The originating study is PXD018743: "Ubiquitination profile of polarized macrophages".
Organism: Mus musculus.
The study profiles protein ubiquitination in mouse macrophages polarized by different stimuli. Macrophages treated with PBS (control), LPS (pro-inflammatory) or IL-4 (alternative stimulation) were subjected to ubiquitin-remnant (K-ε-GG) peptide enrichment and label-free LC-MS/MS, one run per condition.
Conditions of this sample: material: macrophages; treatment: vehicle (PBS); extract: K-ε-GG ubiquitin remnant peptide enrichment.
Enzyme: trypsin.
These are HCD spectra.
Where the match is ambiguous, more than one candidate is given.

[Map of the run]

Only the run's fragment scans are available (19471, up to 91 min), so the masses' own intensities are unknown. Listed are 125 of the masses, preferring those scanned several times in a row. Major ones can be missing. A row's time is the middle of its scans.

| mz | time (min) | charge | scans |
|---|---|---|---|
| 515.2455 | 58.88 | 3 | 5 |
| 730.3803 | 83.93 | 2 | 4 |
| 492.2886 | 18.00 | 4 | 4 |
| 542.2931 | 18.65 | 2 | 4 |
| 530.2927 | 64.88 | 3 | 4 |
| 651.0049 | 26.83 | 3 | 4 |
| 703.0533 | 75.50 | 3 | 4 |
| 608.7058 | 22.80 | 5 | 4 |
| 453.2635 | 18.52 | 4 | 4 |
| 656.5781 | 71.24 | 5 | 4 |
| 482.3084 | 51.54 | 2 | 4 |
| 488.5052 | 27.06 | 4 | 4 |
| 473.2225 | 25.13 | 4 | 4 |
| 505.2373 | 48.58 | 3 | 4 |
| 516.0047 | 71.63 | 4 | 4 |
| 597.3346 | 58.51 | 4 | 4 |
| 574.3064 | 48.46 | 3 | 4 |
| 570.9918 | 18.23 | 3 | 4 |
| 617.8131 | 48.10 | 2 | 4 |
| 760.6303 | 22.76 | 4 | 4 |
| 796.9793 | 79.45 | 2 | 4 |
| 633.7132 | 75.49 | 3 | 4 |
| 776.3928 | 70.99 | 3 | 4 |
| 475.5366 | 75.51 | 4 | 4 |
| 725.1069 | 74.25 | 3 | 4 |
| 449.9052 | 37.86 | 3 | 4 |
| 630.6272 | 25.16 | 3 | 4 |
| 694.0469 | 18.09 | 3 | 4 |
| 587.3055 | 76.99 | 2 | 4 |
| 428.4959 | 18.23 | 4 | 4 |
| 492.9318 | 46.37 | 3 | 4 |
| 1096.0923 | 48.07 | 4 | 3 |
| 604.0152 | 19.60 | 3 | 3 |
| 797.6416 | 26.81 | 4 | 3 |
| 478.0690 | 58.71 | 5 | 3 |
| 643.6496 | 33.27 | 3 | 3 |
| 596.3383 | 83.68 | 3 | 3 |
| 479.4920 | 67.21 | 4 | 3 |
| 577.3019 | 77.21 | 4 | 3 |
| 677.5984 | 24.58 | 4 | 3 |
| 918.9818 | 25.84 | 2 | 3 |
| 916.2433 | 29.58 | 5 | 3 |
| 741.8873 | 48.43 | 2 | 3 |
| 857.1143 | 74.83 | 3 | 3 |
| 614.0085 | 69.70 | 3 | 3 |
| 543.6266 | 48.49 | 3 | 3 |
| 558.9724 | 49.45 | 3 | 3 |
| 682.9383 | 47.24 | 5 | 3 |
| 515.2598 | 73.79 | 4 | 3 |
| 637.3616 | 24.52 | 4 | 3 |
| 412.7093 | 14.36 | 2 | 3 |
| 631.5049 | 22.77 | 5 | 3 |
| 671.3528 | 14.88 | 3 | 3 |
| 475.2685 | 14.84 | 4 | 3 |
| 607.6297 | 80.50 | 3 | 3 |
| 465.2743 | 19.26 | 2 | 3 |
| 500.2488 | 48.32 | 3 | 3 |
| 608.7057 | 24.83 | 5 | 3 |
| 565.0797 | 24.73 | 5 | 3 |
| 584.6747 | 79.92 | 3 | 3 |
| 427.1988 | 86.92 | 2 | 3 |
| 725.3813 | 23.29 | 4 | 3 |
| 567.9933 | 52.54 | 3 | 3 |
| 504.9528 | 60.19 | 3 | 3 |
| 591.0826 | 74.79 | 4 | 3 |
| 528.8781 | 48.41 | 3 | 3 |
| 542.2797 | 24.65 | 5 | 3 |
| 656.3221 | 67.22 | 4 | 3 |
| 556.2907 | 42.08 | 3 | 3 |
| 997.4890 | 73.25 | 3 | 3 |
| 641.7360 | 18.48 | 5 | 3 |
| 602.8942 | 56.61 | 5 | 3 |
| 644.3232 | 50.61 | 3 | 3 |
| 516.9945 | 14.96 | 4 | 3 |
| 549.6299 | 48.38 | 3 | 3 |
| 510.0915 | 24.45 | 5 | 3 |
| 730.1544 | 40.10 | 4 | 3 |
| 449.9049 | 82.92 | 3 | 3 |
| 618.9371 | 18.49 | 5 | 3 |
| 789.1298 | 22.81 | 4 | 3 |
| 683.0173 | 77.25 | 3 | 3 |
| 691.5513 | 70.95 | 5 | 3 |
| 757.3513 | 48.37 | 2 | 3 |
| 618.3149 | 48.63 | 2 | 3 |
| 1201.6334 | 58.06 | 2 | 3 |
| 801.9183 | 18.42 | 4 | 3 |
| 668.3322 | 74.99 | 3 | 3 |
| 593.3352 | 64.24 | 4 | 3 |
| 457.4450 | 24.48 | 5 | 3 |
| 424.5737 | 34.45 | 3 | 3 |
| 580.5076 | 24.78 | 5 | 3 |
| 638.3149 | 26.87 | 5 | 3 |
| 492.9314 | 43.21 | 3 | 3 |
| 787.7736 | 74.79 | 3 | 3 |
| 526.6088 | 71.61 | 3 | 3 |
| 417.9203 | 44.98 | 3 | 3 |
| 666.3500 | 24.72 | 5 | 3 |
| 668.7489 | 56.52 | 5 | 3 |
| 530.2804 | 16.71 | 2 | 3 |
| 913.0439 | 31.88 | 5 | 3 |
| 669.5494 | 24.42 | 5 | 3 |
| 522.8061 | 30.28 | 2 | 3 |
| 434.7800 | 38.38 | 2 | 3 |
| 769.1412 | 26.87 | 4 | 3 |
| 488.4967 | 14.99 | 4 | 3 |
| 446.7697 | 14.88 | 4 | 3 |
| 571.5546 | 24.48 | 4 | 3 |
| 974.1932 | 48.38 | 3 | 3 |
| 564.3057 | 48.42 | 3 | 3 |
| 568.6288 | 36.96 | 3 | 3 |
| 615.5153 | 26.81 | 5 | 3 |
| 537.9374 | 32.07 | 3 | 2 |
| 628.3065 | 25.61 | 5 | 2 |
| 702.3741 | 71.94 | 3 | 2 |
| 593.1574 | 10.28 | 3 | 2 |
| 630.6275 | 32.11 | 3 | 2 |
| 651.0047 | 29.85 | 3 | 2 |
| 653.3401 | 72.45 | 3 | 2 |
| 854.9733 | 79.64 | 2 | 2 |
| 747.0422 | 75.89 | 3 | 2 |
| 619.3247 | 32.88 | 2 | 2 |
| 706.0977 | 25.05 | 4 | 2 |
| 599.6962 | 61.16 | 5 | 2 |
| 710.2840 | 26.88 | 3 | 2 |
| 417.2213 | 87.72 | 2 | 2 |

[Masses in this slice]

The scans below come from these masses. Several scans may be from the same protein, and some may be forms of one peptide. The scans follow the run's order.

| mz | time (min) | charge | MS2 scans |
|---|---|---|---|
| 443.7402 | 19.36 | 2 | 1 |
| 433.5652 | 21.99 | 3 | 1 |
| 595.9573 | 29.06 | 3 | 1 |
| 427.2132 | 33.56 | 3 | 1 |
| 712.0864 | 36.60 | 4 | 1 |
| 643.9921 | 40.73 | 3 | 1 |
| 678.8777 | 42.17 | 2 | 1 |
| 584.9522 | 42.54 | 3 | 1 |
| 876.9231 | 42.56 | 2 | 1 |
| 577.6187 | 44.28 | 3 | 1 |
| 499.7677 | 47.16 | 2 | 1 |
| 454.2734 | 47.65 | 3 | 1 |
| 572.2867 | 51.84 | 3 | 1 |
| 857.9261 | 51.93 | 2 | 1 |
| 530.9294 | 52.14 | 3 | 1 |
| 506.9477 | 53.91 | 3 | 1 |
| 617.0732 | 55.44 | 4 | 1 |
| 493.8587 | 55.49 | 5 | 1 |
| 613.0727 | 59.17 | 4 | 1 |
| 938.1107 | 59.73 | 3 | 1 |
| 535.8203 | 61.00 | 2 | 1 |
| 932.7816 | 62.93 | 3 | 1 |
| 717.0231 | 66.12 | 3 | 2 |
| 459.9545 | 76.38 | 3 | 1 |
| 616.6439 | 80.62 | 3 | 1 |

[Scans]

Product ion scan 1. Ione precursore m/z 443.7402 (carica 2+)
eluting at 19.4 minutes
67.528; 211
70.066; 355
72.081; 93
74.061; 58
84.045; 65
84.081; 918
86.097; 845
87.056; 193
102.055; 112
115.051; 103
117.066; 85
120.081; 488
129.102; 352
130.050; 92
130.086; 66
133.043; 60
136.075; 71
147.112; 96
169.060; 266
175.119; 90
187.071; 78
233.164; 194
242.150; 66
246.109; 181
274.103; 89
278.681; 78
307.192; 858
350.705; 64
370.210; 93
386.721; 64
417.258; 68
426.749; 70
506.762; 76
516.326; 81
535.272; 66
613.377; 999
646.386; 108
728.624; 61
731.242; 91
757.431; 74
Explained peaks: y_1 (175.12), y_2 (417.26), y_3 (516.33), y_4 (613.38), y_4++ (307.19), y_5++ (350.71), y_6 (757.43), b_1 (130.05), b_2 (187.07), b_3 (274.10), y_6-H2O++ (370.21), b_2-H2O (169.06), a_1 (102.06), a_3 (246.11), immonium P (70.07), immonium V (72.08)
Sequence: (ac)-SGSPVK(gg)R - confident, 99%
From: Transaldolase (Taldo1, Q93092)

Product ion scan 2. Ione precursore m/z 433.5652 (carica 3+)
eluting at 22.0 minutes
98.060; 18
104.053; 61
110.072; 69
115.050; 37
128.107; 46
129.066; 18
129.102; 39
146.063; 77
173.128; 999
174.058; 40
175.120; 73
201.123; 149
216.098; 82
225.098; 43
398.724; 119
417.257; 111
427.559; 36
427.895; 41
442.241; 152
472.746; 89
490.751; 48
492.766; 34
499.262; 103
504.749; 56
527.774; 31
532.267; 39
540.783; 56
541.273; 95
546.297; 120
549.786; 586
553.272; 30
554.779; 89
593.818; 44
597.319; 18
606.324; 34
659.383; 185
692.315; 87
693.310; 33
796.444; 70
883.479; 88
Explained peaks: y_1 (175.12), y_2 (417.26), y_3 (546.30), y_4 (659.38), y_5 (796.44), y_5++ (398.72), y_6 (883.48), y_6++ (442.24), y_7++ (499.26), y_8++ (549.79), y_9++ (606.32), b_2 (201.12), y_7-NH3++ (490.75), y_8-H2O++ (540.78), y_8-NH3++ (541.27), y_9-H2O++ (597.32), a_2 (173.13), precursor-H2O+++ (427.56), int. TN (216.10), int. SH (225.10), immonium H (110.07), precursor-H2O+++ M+1 (427.90)
Sequence: SLTNSHLEK(gg)R - confident, 99%
From: Sodium-coupled neutral amino acid symporter 1 (Slc38a1, Q8K2P7)

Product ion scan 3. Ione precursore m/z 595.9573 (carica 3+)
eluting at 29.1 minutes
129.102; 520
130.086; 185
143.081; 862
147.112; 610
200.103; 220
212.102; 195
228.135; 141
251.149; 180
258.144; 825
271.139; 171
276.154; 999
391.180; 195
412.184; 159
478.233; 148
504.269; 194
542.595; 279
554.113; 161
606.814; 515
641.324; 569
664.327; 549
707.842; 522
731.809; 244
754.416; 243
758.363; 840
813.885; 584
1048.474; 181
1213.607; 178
Explained peaks: y_1 (147.11), y_2 (276.15), y_3 (391.18), y_4 (504.27), y_5 (641.32), y_9++ (606.81), y_10++ (664.33), y_11++ (707.84), y_12++ (758.36), b_2 (143.08), b_3 (271.14), y_1-H2O (129.10), y_1-NH3 (130.09), y_2-H2O (258.14), y_13-NH3++ (813.89), int. AQ (200.10), int. IH (251.15)
Sequence: AAQTSDSEK(gg)IHLDEK - confident, 99%
From: Transaldolase (Taldo1, Q93092)

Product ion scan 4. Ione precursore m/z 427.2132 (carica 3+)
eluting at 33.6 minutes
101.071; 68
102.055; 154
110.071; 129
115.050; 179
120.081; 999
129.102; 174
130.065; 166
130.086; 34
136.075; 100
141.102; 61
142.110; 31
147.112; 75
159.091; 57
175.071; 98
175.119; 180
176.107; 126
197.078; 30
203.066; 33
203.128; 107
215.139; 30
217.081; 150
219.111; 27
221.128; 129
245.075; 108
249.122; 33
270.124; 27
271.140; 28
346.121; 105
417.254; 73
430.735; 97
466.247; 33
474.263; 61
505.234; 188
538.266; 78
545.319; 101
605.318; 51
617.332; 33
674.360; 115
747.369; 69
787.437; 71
Explained peaks: y_1 (175.12), y_2 (417.25), y_3 (545.32), y_4 (674.36), y_5 (787.44), b_2 (249.12), a_2 (221.13), int. TDE (346.12), immonium Q (101.07), immonium E (102.06), immonium F (120.08)
Sequence: FTDELEQK(gg)R - confident, 99%
From: tRNA selenocysteine 1-associated protein 1 (Trnau1ap, Q80VC6)

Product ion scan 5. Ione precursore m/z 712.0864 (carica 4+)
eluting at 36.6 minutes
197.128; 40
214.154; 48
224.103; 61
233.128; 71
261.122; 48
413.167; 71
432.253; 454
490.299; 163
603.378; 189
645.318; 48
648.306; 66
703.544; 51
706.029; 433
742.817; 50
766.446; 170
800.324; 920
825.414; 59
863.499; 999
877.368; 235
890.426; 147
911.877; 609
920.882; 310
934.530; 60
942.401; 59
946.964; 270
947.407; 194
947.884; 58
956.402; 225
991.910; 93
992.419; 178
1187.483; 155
Explained peaks: y_3 (490.30), y_4 (603.38), y_5 (766.45), y_6 (863.50), y_6++ (432.25), y_7 (934.53), b_9 (1187.48), b_12++ (742.82), b_13++ (800.32), b_15++ (877.37), b_16++ (920.88), b_17++ (956.40), b_18++ (991.91), b_16-H2O++ (911.88), b_17-H2O++ (947.41), b_17-NH3++ (947.88), int. PY-CO (233.13), int. PY (261.12), int. PEAD (413.17), b_18++ M+1 (992.42)
Sequence: YC(cam)RPESQEHPEADPGSAAPYLK(gg)TK - fairly confident, 90%
From: Signal transducer and activator of transcription 3 (Stat3, P42227)

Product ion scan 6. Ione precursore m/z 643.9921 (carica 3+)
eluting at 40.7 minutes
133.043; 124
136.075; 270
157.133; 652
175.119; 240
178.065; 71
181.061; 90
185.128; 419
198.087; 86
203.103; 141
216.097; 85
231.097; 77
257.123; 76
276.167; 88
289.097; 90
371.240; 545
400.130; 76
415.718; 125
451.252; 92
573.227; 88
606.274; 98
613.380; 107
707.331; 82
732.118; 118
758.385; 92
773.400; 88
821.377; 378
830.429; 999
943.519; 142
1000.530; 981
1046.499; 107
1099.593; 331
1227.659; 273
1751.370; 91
Explained peaks: y_1 (175.12), y_3 (371.24), y_4 (613.38), y_5 (773.40), y_6 (830.43), y_6++ (415.72), y_7 (943.52), y_8 (1000.53), y_9 (1099.59), y_11 (1227.66), y_13++ (758.39), b_2 (185.13), a_2 (157.13), int. TE-CO (203.10), int. TE (231.10), int. QGA (257.12), int. C(cam)Q (289.10), immonium C(cam) (133.04)
Sequence: ALTEC(cam)QGAVGLGC(cam)K(gg)PVR - confident, 99%
From: tRNA selenocysteine 1-associated protein 1 (Trnau1ap, Q80VC6)

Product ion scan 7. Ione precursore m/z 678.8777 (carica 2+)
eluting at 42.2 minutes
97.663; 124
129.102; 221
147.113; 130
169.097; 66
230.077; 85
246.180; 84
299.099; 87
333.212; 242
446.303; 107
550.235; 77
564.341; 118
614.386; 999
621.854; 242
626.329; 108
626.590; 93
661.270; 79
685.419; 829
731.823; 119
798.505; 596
Explained peaks: y_1 (147.11), y_2 (246.18), y_3 (333.21), y_4 (446.30), y_6 (614.39), y_7 (685.42), y_8 (798.51), y_10++ (564.34), b_2 (230.08), y_1-H2O (129.10), b_3-H2O (299.10), int. AP (169.10)
Sequence: DNSK(gg)LAPALSVK - confident, 99%
From: Transaldolase (Taldo1, Q93092)

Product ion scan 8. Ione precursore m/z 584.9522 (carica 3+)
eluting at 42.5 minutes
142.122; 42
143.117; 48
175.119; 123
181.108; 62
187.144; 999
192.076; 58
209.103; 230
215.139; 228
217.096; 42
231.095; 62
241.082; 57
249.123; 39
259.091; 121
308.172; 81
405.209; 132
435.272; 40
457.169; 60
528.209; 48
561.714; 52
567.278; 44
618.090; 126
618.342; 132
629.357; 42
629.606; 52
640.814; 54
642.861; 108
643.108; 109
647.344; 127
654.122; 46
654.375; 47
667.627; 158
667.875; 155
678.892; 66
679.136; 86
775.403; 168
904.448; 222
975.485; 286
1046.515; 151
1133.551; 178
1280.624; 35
Explained peaks: y_1 (175.12), y_3 (405.21), y_4 (647.34), y_5 (775.40), y_6 (904.45), y_7 (975.49), y_8 (1046.52), y_9 (1133.55), y_9++ (567.28), y_10 (1280.62), y_10++ (640.81), b_2 (215.14), a_2 (187.14), int. TE (231.10), int. EE-H2O (241.08), int. EE (259.09)
Sequence: TLEEFSAAEQK(gg)TER - confident, 99%
From: Growth arrest and DNA damage-inducible protein GADD45 alpha (Gadd45a, P48316)

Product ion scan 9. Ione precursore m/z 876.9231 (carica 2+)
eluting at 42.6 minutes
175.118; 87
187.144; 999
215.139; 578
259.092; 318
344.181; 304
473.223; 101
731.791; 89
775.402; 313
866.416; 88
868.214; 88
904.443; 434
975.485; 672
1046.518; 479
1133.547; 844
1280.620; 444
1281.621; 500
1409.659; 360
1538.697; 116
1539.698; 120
Same neutral mass as scan 8, in a different charge state and at about the same time. The peaks in common include that scan's b_2, y_1, y_5, y_6, y_7, y_8, y_9 and y_10.
Explained peaks: y_1 (175.12), y_5 (775.40), y_6 (904.44), y_7 (975.49), y_8 (1046.52), y_9 (1133.55), y_10 (1280.62), y_11 (1409.66), y_12 (1538.70), b_2 (215.14), b_3 (344.18), b_4 (473.22), a_2 (187.14), int. EE (259.09), y_10 M+1 (1281.62), y_12 M+1 (1539.70)
Sequence: TLEEFSAAEQK(gg)TER - confident, 99%
From: Growth arrest and DNA damage-inducible protein GADD45 alpha (Gadd45a, P48316)

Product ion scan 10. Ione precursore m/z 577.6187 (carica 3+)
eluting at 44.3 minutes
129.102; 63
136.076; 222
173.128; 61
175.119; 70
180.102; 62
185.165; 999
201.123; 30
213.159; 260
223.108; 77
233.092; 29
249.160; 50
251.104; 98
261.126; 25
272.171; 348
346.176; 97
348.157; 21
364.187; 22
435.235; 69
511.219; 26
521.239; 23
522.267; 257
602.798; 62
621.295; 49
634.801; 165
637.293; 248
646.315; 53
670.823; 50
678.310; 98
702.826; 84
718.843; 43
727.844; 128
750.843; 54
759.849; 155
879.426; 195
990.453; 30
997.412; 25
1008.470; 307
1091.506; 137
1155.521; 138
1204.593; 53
Explained peaks: y_1 (175.12), y_2 (272.17), y_3 (435.24), y_4 (522.27), y_5 (637.29), y_6 (879.43), y_7 (1008.47), y_8 (1155.52), y_9++ (634.80), y_10++ (678.31), y_11++ (759.85), b_2 (213.16), y_7-H2O (990.45), y_8-CH4SO (1091.51), y_9-CH4SO (1204.59), y_9-CH4SO++ (602.80), y_10-CH4SO++ (646.32), y_11-CH4SO++ (727.84), y_11-H2O++ (750.84), a_2 (185.17), int. SL-CO (173.13), int. SL (201.12), int. YS-CO (223.11), int. YS-H2O (233.09), int. YS (251.10), int. LM(ox) (261.13), int. IYS-H2O (346.18), int. SLM(ox) (348.16), int. IYS (364.19), int. YSLM(ox) (511.22), immonium Y (136.08)
Sequence: VIYSLM(ox)EK(gg)DSYPR - confident, 99%
From: Regulator of G-protein signaling 1 (Rgs1, Q9JL25)

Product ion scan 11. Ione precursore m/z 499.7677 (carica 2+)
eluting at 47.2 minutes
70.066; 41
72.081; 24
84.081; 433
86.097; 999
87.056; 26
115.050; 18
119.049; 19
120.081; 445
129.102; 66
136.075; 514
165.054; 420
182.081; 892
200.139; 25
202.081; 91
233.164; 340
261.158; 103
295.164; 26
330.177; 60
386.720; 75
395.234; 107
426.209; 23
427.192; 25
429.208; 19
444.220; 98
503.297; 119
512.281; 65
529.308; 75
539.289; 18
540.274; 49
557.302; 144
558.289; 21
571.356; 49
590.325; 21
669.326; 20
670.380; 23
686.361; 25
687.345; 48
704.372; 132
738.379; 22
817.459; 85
Explained peaks: y_1 (182.08), y_2 (295.16), y_5 (738.38), b_2 (261.16), b_3 (503.30), b_4 (590.33), b_5 (704.37), b_6 (817.46), b_5-H2O (686.36), b_5-NH3 (687.35), a_2 (233.16), int. SN (202.08), int. K(gg)S (330.18), int. K(gg)SN-H2O (426.21), int. K(gg)SN (444.22), int. LK(gg)SN (557.30), immonium L/I (86.10), immonium N (87.06), immonium F (120.08), immonium Y (136.08)
Sequence: FLK(gg)SNIY - confident, 99%
From: Regulator of G-protein signaling 1 (Rgs1, Q9JL25)

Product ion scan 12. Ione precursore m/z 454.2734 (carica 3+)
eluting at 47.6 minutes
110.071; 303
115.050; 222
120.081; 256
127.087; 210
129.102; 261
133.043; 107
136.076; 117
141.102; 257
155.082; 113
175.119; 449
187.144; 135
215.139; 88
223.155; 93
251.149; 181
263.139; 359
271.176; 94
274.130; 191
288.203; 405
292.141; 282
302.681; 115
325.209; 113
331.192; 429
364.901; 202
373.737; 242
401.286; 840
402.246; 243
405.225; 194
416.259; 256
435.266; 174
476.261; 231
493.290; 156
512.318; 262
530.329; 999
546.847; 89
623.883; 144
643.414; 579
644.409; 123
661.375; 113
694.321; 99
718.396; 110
Explained peaks: y_1 (175.12), y_2 (288.20), y_3 (401.29), y_4 (530.33), y_5 (643.41), y_10+++ (435.27), b_2 (155.08), b_3 (292.14), b_4 (405.23), b_5 (476.26), b_6 (718.40), y_2-NH3 (271.18), y_4-H2O (512.32), b_3-H2O (274.13), a_2 (127.09), int. HL-CO (223.16), int. HL (251.15), int. PHLAK(gg) (661.38), immonium H (110.07)
Sequence: GPHLAK(gg)LELIR - confident, 99%
From: N-alpha-acetyltransferase 25, NatB auxiliary subunit (Naa25, Q8BWZ3)

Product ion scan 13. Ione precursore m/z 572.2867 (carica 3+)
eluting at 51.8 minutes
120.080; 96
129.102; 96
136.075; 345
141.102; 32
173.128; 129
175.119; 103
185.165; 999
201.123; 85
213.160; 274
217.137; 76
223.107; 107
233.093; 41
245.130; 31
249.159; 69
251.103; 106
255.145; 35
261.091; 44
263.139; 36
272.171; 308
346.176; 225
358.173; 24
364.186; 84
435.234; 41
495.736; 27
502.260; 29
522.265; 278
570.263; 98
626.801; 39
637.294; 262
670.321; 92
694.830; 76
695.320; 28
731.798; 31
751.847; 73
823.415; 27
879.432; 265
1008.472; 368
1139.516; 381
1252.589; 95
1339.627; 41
Against scan 10, the neutral mass is about 16.00 Da lighter. Shared peaks include that scan's b_2, y_1, y_2, y_3, y_4, y_5, y_6 and y_7. Moved by the same mass, divided by the ion's charge: that scan's y_8 to 1139.52, y_9++ to 626.80, y_10++ to 670.32, y_11++ to 751.85.
Explained peaks: y_1 (175.12), y_2 (272.17), y_3 (435.23), y_4 (522.27), y_5 (637.29), y_6 (879.43), y_7 (1008.47), y_8 (1139.52), y_8++ (570.26), y_9 (1252.59), y_9++ (626.80), y_10 (1339.63), y_10++ (670.32), y_11++ (751.85), b_2 (213.16), y_2-NH3 (255.15), y_7-H2O++ (495.74), a_2 (185.17), int. SL-CO (173.13), int. SL (201.12), int. LM-CO (217.14), int. YS-CO (223.11), int. ME-CO (233.09), int. LM (245.13), int. YS (251.10), int. ME (261.09), int. IYS-H2O (346.18), int. K(gg)D (358.17), int. IYS (364.19), immonium Y (136.08)
Sequence: VIYSLMEK(gg)DSYPR - confident, 99%
From: Regulator of G-protein signaling 1 (Rgs1, Q9JL25)

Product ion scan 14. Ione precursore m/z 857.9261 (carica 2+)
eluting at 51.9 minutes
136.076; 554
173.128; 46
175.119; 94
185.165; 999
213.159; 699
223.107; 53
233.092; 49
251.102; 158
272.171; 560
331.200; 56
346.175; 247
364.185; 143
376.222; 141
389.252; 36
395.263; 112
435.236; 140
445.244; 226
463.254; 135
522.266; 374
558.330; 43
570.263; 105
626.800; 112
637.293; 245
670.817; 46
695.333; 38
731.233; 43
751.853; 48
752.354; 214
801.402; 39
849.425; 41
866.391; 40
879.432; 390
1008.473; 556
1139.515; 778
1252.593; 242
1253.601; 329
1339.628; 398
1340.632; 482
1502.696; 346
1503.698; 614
The same neutral mass as scan 13, in a different charge state and at about the same time. Recurring here: that scan's y_6, y_7, y_8, y_8++, y_9, y_9++, y_10 and y_11++.
Explained peaks: y_1 (175.12), y_2 (272.17), y_3 (435.24), y_4 (522.27), y_5 (637.29), y_6 (879.43), y_7 (1008.47), y_8 (1139.52), y_8++ (570.26), y_9 (1252.59), y_9++ (626.80), y_10 (1339.63), y_11 (1502.70), y_11++ (751.85), b_2 (213.16), b_3 (376.22), b_4 (463.25), b_4-H2O (445.24), b_5-H2O (558.33), a_2 (185.17), int. YS-CO (223.11), int. YS-H2O (233.09), int. YS (251.10), int. IYS-H2O (346.18), int. IYS (364.19), immonium Y (136.08), y_9 M+1 (1253.60), y_10 M+1 (1340.63), y_11 M+1 (1503.70)
Sequence: VIYSLMEK(gg)DSYPR - confident, 99%
From: Regulator of G-protein signaling 1 (Rgs1, Q9JL25)

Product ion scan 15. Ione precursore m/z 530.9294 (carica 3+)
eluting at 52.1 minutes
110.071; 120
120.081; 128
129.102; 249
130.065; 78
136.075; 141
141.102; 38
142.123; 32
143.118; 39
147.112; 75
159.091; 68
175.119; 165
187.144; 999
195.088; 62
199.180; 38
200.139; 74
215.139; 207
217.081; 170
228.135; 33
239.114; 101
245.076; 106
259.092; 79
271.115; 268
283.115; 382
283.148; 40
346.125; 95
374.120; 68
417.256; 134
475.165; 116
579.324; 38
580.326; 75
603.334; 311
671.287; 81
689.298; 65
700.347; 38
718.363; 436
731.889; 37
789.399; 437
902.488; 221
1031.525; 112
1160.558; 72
Explained peaks: y_1 (175.12), y_2 (417.26), y_3 (603.33), y_4 (718.36), y_5 (789.40), y_6 (902.49), y_7 (1031.53), y_8 (1160.56), b_2 (215.14), b_6 (689.30), y_4-H2O (700.35), b_6-H2O (671.29), a_2 (187.14), int. TD (217.08), int. DE (245.08), int. EE (259.09), int. TDE (346.13), int. DEE (374.12), int. TDEE (475.17), immonium W (159.09)
Sequence: TLTDEELADWK(gg)R - confident, 99%
From: Signal transducer and activator of transcription 3 (Stat3, P42227)

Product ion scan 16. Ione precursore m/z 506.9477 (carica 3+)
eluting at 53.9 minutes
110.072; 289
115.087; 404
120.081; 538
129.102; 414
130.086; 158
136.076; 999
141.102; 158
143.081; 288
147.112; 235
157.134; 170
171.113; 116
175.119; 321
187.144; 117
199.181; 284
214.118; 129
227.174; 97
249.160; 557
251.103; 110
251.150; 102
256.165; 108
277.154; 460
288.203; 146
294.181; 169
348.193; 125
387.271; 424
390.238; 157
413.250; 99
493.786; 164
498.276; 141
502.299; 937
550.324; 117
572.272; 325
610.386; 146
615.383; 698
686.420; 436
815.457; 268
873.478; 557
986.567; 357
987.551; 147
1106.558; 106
Explained peaks: y_1 (175.12), y_2 (288.20), y_3 (387.27), y_4 (502.30), y_5 (615.38), y_6 (686.42), y_7 (815.46), b_2 (171.11), b_3 (413.25), immonium Y (136.08)
Sequence: LGK(gg)YQEALDVIR - confident, 99%
From: N-alpha-acetyltransferase 25, NatB auxiliary subunit (Naa25, Q8BWZ3)

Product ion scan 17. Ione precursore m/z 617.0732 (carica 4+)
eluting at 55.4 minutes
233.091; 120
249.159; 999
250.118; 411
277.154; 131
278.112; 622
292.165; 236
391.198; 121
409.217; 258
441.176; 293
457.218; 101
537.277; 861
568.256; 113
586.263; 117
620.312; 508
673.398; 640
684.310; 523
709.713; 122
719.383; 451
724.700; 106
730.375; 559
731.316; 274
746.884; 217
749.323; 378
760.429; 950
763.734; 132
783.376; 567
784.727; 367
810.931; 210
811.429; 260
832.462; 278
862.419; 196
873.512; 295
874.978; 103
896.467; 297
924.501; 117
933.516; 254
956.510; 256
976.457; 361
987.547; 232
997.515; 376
Explained peaks: y_3 (409.22), y_5 (537.28), y_6 (684.31), y_7 (783.38), y_8 (896.47), y_9 (997.52), y_13++ (746.88), y_14++ (810.93), y_15++ (874.98), y_16++ (956.51), y_18+++ (730.38), y_19+++ (784.73), b_2 (277.15), b_3 (391.20), y_6-CH4SO (620.31), y_7-CH4SO (719.38), y_8-CH4SO (832.46), y_9-CH4SO (933.52), a_2 (249.16), int. YN-CO (250.12), int. YN (278.11), int. YK (292.17), int. YNY (441.18), y_14++ M+1 (811.43)
Sequence: IYNYYKKFGYKTIVM(ox)GASFR - confident, 99%
From: Transaldolase (Taldo1, Q93092)

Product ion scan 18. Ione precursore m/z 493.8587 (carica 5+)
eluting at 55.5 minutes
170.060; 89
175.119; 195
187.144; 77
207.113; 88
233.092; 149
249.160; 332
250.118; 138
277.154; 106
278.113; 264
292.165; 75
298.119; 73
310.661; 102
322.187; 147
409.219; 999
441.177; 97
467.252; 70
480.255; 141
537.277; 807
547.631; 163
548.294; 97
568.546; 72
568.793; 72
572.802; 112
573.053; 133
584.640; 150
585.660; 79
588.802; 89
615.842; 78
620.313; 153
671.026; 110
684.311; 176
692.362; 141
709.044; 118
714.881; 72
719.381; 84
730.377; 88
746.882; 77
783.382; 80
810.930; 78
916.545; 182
The same neutral mass as scan 17, at another charge and at about the same time. The peaks in common include that scan's b_2, y_3, y_5, y_6, y_7, y_13++, y_14++ and y_18+++.
Explained peaks: y_1 (175.12), y_2 (322.19), y_3 (409.22), y_4 (480.26), y_5 (537.28), y_6 (684.31), y_7 (783.38), y_13++ (746.88), y_14++ (810.93), y_17+++ (692.36), y_18+++ (730.38), b_2 (277.15), y_6-CH4SO (620.31), y_7-CH4SO (719.38), y_13-CH4SO++ (714.88), a_2 (249.16), int. YN-CO (250.12), int. YN (278.11), int. YK (292.17), int. YNY (441.18)
Sequence: IYNYYKKFGYKTIVM(ox)GASFR - confident, 99%
From: Transaldolase (Taldo1, Q93092)

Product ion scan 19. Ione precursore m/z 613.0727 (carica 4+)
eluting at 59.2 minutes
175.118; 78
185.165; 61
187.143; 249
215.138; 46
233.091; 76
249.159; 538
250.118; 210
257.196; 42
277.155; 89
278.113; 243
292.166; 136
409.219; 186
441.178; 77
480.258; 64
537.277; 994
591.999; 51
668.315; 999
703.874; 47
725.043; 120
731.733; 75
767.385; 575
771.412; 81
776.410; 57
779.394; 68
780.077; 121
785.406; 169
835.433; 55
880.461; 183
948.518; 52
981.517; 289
Compared with scan 18, the neutral mass is about 16.00 Da lighter. Shared peaks include scan 18's b_2, y_1, y_3, y_4 and y_5. Moved by the same mass, divided by the ion's charge: scan 18's y_6 to 668.32, y_7 to 767.39, y_18+++ to 725.04.
Explained peaks: y_1 (175.12), y_3 (409.22), y_4 (480.26), y_5 (537.28), y_6 (668.32), y_7 (767.39), y_8 (880.46), y_9 (981.52), y_16++ (948.52), y_18+++ (725.04), y_19+++ (779.39), b_2 (277.16), b_12++ (785.41), b_12-H2O++ (776.41), a_2 (249.16), int. TI-CO (187.14), int. TI (215.14), int. YN-CO (250.12), int. KK (257.20), int. YN (278.11), int. YK (292.17), int. YNY (441.18)
Sequence: IYNYYKKFGYKTIVMGASFR - confident, 99%
From: Transaldolase (Taldo1, Q93092)

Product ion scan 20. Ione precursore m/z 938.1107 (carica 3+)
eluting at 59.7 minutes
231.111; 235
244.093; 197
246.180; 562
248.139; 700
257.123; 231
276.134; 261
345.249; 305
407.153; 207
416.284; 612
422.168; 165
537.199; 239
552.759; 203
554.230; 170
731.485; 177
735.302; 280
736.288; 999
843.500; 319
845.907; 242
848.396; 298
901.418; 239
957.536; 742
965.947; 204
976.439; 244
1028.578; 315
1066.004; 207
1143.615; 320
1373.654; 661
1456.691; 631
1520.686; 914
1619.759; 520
Explained peaks: y_2 (246.18), y_3 (345.25), y_4 (416.28), y_7 (843.50), y_8 (957.54), y_9 (1028.58), y_10 (1143.62), y_12 (1373.65), y_13 (1520.69), y_14 (1619.76), y_15++ (845.91), y_19++ (1066.00), b_2 (276.13), b_4 (554.23), y_13-CH4SO (1456.69), y_16-NH3++ (901.42), b_3-NH3 (422.17), b_4-NH3 (537.20), b_6-H2O (735.30), b_6-NH3 (736.29), b_7-H2O (848.40), b_8-H2O (976.44), a_2 (248.14), int. DQ (244.09), int. QQ (257.12), int. YDQ (407.15)
Sequence: QFYDQALQQAVM(ox)DDDANNAK(gg)AVVK - confident, 99%
From: CD81 antigen (Cd81, P35762)

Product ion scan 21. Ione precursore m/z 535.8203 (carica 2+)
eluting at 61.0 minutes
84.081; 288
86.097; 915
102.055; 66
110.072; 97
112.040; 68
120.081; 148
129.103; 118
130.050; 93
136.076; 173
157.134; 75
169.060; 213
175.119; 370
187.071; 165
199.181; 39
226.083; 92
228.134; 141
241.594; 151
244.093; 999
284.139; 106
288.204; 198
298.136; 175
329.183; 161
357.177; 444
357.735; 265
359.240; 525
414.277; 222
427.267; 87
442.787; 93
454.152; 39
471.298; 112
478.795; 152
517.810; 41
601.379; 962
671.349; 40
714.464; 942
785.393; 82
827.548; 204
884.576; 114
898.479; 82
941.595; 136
Explained peaks: y_1 (175.12), y_2 (288.20), y_3 (359.24), y_4 (601.38), y_5 (714.46), y_5++ (357.74), y_6 (827.55), y_6++ (414.28), y_7 (884.58), y_7++ (442.79), y_8 (941.60), y_8++ (471.30), b_1 (130.05), b_2 (187.07), b_3 (244.09), b_4 (357.18), b_2-H2O (169.06), b_3-H2O (226.08), a_1 (102.06), a_4 (329.18), int. GGL (228.13), int. LK(gg)A (427.27), immonium L/I (86.10)
Sequence: (ac)-SGGLLK(gg)ALR - confident, 99%
From: Nuclear cap-binding protein subunit 2 (Ncbp2, Q9CQ49)

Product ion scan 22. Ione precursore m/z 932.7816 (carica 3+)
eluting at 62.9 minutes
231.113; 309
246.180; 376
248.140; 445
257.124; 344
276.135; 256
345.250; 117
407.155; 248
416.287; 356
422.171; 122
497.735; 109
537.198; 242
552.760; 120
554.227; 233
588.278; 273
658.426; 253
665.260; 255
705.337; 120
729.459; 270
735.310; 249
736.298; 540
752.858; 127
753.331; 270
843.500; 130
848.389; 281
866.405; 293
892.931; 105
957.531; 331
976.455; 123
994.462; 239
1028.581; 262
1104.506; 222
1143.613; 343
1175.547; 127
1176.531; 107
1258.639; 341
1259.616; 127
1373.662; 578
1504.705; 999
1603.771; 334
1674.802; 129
Relative to scan 20, this peptide measures about 15.99 Da lighter. Recurring here: scan 20's b_4, y_2, y_3, y_4, y_7, y_9, y_10 and y_12. Moved by the same mass: scan 20's y_13 to 1504.71, y_14 to 1603.77.
Explained peaks: y_2 (246.18), y_3 (345.25), y_4 (416.29), y_5 (658.43), y_6 (729.46), y_7 (843.50), y_9 (1028.58), y_10 (1143.61), y_11 (1258.64), y_12 (1373.66), y_13 (1504.71), y_13++ (752.86), y_14 (1603.77), y_15 (1674.80), b_2 (276.14), b_4 (554.23), b_6 (753.33), b_7 (866.41), b_8 (994.46), y_16-H2O++ (892.93), b_3-NH3 (422.17), b_4-NH3 (537.20), b_5-NH3 (665.26), b_6-H2O (735.31), b_6-NH3 (736.30), b_7-H2O (848.39), b_8-H2O (976.46), b_9-H2O (1104.51), b_10-H2O (1175.55), b_10-NH3 (1176.53), a_2 (248.14), int. QQ (257.12), int. YDQ (407.16)
Sequence: QFYDQALQQAVMDDDANNAK(gg)AVVK - confident, 99%
From: CD81 antigen (Cd81, P35762)

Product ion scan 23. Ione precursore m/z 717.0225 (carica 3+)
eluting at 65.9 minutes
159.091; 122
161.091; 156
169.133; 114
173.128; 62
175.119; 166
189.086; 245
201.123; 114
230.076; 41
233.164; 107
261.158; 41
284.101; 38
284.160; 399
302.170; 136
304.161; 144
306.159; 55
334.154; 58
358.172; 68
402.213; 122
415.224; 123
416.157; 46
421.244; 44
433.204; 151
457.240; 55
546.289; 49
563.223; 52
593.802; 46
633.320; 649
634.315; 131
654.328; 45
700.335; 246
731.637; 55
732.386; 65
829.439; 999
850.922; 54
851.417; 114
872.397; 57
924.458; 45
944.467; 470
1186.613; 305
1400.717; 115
Explained peaks: y_1 (175.12), y_2 (304.16), y_3 (433.20), y_4 (546.29), y_5 (633.32), y_6 (732.39), y_7 (829.44), y_7++ (415.22), y_8 (944.47), y_9 (1186.61), y_9++ (593.80), y_11 (1400.72), y_13++ (850.92), y_14++ (924.46), y_15+++ (654.33), b_2 (189.09), b_3 (302.17), b_3-H2O (284.16), b_11-H2O++ (700.34), a_2 (161.09), int. SI-CO (173.13), int. SI (201.12), int. ND (230.08), int. IF-CO (233.16), int. IF (261.16), int. FW-CO (306.16), int. FW (334.15), int. K(gg)D (358.17), int. WND (416.16), int. DVK(gg) (457.24), int. FWND (563.22), immonium W (159.09)
Sequence: TSIFWNDVK(gg)DPVSIEER - confident, 99%
From: Eukaryotic translation initiation factor 3 subunit B (Eif3b, Q8JZQ9)

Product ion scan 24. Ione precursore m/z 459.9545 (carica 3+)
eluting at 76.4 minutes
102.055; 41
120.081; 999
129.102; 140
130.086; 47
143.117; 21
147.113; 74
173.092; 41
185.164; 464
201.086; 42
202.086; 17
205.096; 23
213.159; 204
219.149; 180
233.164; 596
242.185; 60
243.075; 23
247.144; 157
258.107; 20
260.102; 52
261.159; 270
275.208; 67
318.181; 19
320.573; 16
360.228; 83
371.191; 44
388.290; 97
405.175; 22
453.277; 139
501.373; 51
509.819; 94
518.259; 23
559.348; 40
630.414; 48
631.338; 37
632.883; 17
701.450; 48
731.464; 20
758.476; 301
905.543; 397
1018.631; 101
Explained peaks: y_1 (147.11), y_2 (275.21), y_3 (388.29), y_4 (501.37), y_5 (630.41), y_6 (701.45), y_7 (758.48), y_8 (905.54), y_8++ (453.28), y_9 (1018.63), y_9++ (509.82), y_10++ (559.35), y_11++ (632.88), b_2 (261.16), b_3 (360.23), y_1-H2O (129.10), y_1-NH3 (130.09), a_2 (233.16), int. AE-CO (173.09), int. VL-CO (185.16), int. AE (201.09), int. FG (205.10), int. VL (213.16), int. FV-CO (219.15), int. LK (242.19), int. FV (247.14), int. GAE (258.11), int. LFG (318.18), int. GAEI (371.19), int. FGAE (405.18), immonium E (102.06), immonium F (120.08)
Sequence: LFVLFGAEILKK - confident, 99%
From: Transaldolase (Taldo1, Q93092)

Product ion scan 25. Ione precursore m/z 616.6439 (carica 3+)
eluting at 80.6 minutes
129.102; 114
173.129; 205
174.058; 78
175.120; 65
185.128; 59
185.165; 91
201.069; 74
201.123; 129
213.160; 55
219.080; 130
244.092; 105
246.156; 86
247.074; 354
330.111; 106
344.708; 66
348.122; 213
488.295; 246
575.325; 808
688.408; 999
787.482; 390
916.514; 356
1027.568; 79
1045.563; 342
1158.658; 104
Explained peaks: y_1 (175.12), y_2 (246.16), y_3 (488.30), y_4 (575.33), y_5 (688.41), y_5++ (344.71), y_6 (787.48), y_7 (916.51), y_8 (1045.56), y_9 (1158.66), b_2 (247.07), b_3 (348.12), b_3-H2O (330.11), a_2 (219.08), int. TV-CO (173.13), int. AL (185.13), int. VL-CO (185.17), int. TV (201.12), int. VL (213.16), int. GDA (244.09)
Sequence: MDTVGDALEEVLSK(gg)AR - confident, 99%
From: Growth arrest and DNA damage-inducible protein GADD45 alpha (Gadd45a, P48316)

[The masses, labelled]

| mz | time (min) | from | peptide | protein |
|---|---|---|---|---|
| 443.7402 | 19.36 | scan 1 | (ac)-SGSPVK(gg)R | Taldo1 |
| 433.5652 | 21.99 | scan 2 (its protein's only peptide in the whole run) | SLTNSHLEK(gg)R | Slc38a1 (rests on one peptide) |
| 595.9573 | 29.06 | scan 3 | AAQTSDSEK(gg)IHLDEK | Taldo1 |
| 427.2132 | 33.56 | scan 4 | FTDELEQK(gg)R | Trnau1ap |
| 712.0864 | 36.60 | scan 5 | YC(cam)RPESQEHPEADPGSAAPYLK(gg)TK | Stat3 |
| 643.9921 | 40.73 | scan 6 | ALTEC(cam)QGAVGLGC(cam)K(gg)PVR | Trnau1ap |
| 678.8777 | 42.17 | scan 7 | DNSK(gg)LAPALSVK | Taldo1 |
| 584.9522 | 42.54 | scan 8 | TLEEFSAAEQK(gg)TER | Gadd45a |
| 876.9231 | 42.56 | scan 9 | TLEEFSAAEQK(gg)TER | Gadd45a |
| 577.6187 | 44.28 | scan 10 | VIYSLM(ox)EK(gg)DSYPR | Rgs1 |
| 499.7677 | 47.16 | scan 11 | FLK(gg)SNIY | Rgs1 |
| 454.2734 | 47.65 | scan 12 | GPHLAK(gg)LELIR | Naa25 |
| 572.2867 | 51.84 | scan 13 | VIYSLMEK(gg)DSYPR | Rgs1 |
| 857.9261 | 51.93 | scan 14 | VIYSLMEK(gg)DSYPR | Rgs1 |
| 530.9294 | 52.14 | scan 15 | TLTDEELADWK(gg)R | Stat3 |
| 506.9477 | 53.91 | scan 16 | LGK(gg)YQEALDVIR | Naa25 |
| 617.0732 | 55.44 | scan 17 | IYNYYKKFGYKTIVM(ox)GASFR | Taldo1 |
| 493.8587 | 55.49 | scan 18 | IYNYYKKFGYKTIVM(ox)GASFR | Taldo1 |
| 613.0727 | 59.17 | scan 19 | IYNYYKKFGYKTIVMGASFR | Taldo1 |
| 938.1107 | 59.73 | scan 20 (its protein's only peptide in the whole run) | QFYDQALQQAVM(ox)DDDANNAK(gg)AVVK | Cd81 (rests on one peptide) |
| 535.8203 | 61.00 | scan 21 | (ac)-SGGLLK(gg)ALR | Ncbp2 |
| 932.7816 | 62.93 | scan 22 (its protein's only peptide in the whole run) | QFYDQALQQAVMDDDANNAK(gg)AVVK | Cd81 (rests on one peptide) |
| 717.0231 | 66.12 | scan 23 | TSIFWNDVK(gg)DPVSIEER | Eif3b |
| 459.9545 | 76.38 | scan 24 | LFVLFGAEILKK | Taldo1 |
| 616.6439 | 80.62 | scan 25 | MDTVGDALEEVLSK(gg)AR | Gadd45a |

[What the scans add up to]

- Scans 1, 3, 7, 17, 18, 19 and 24: 5 peptides of Transaldolase (Taldo1, Q93092). These scans cover residues 2-8, 87-98, 220-239 and 266-292 of its 337 residues.
- Scans 4 and 6: 2 peptides of tRNA selenocysteine 1-associated protein 1 (Trnau1ap, Q80VC6). These scans cover residues 144-169 of its 287 residues.
- Scans 5 and 15: 2 peptides of Signal transducer and activator of transcription 3 (Stat3, P42227). These scans cover residues 234-245 and 686-709 of its 770 residues.
- Scans 8, 9 and 25: 2 peptides of Growth arrest and DNA damage-inducible protein GADD45 alpha (Gadd45a, P48316). These scans cover residues 2-31 of its 165 residues.
- Scans 10, 11, 13 and 14: 2 peptides of Regulator of G-protein signaling 1 (Rgs1, Q9JL25). These scans cover residues 177-196 of its 209 residues.
- Scans 12 and 16: 2 peptides of N-alpha-acetyltransferase 25, NatB auxiliary subunit (Naa25, Q8BWZ3). These scans cover residues 206-217 and 322-332 of its 972 residues.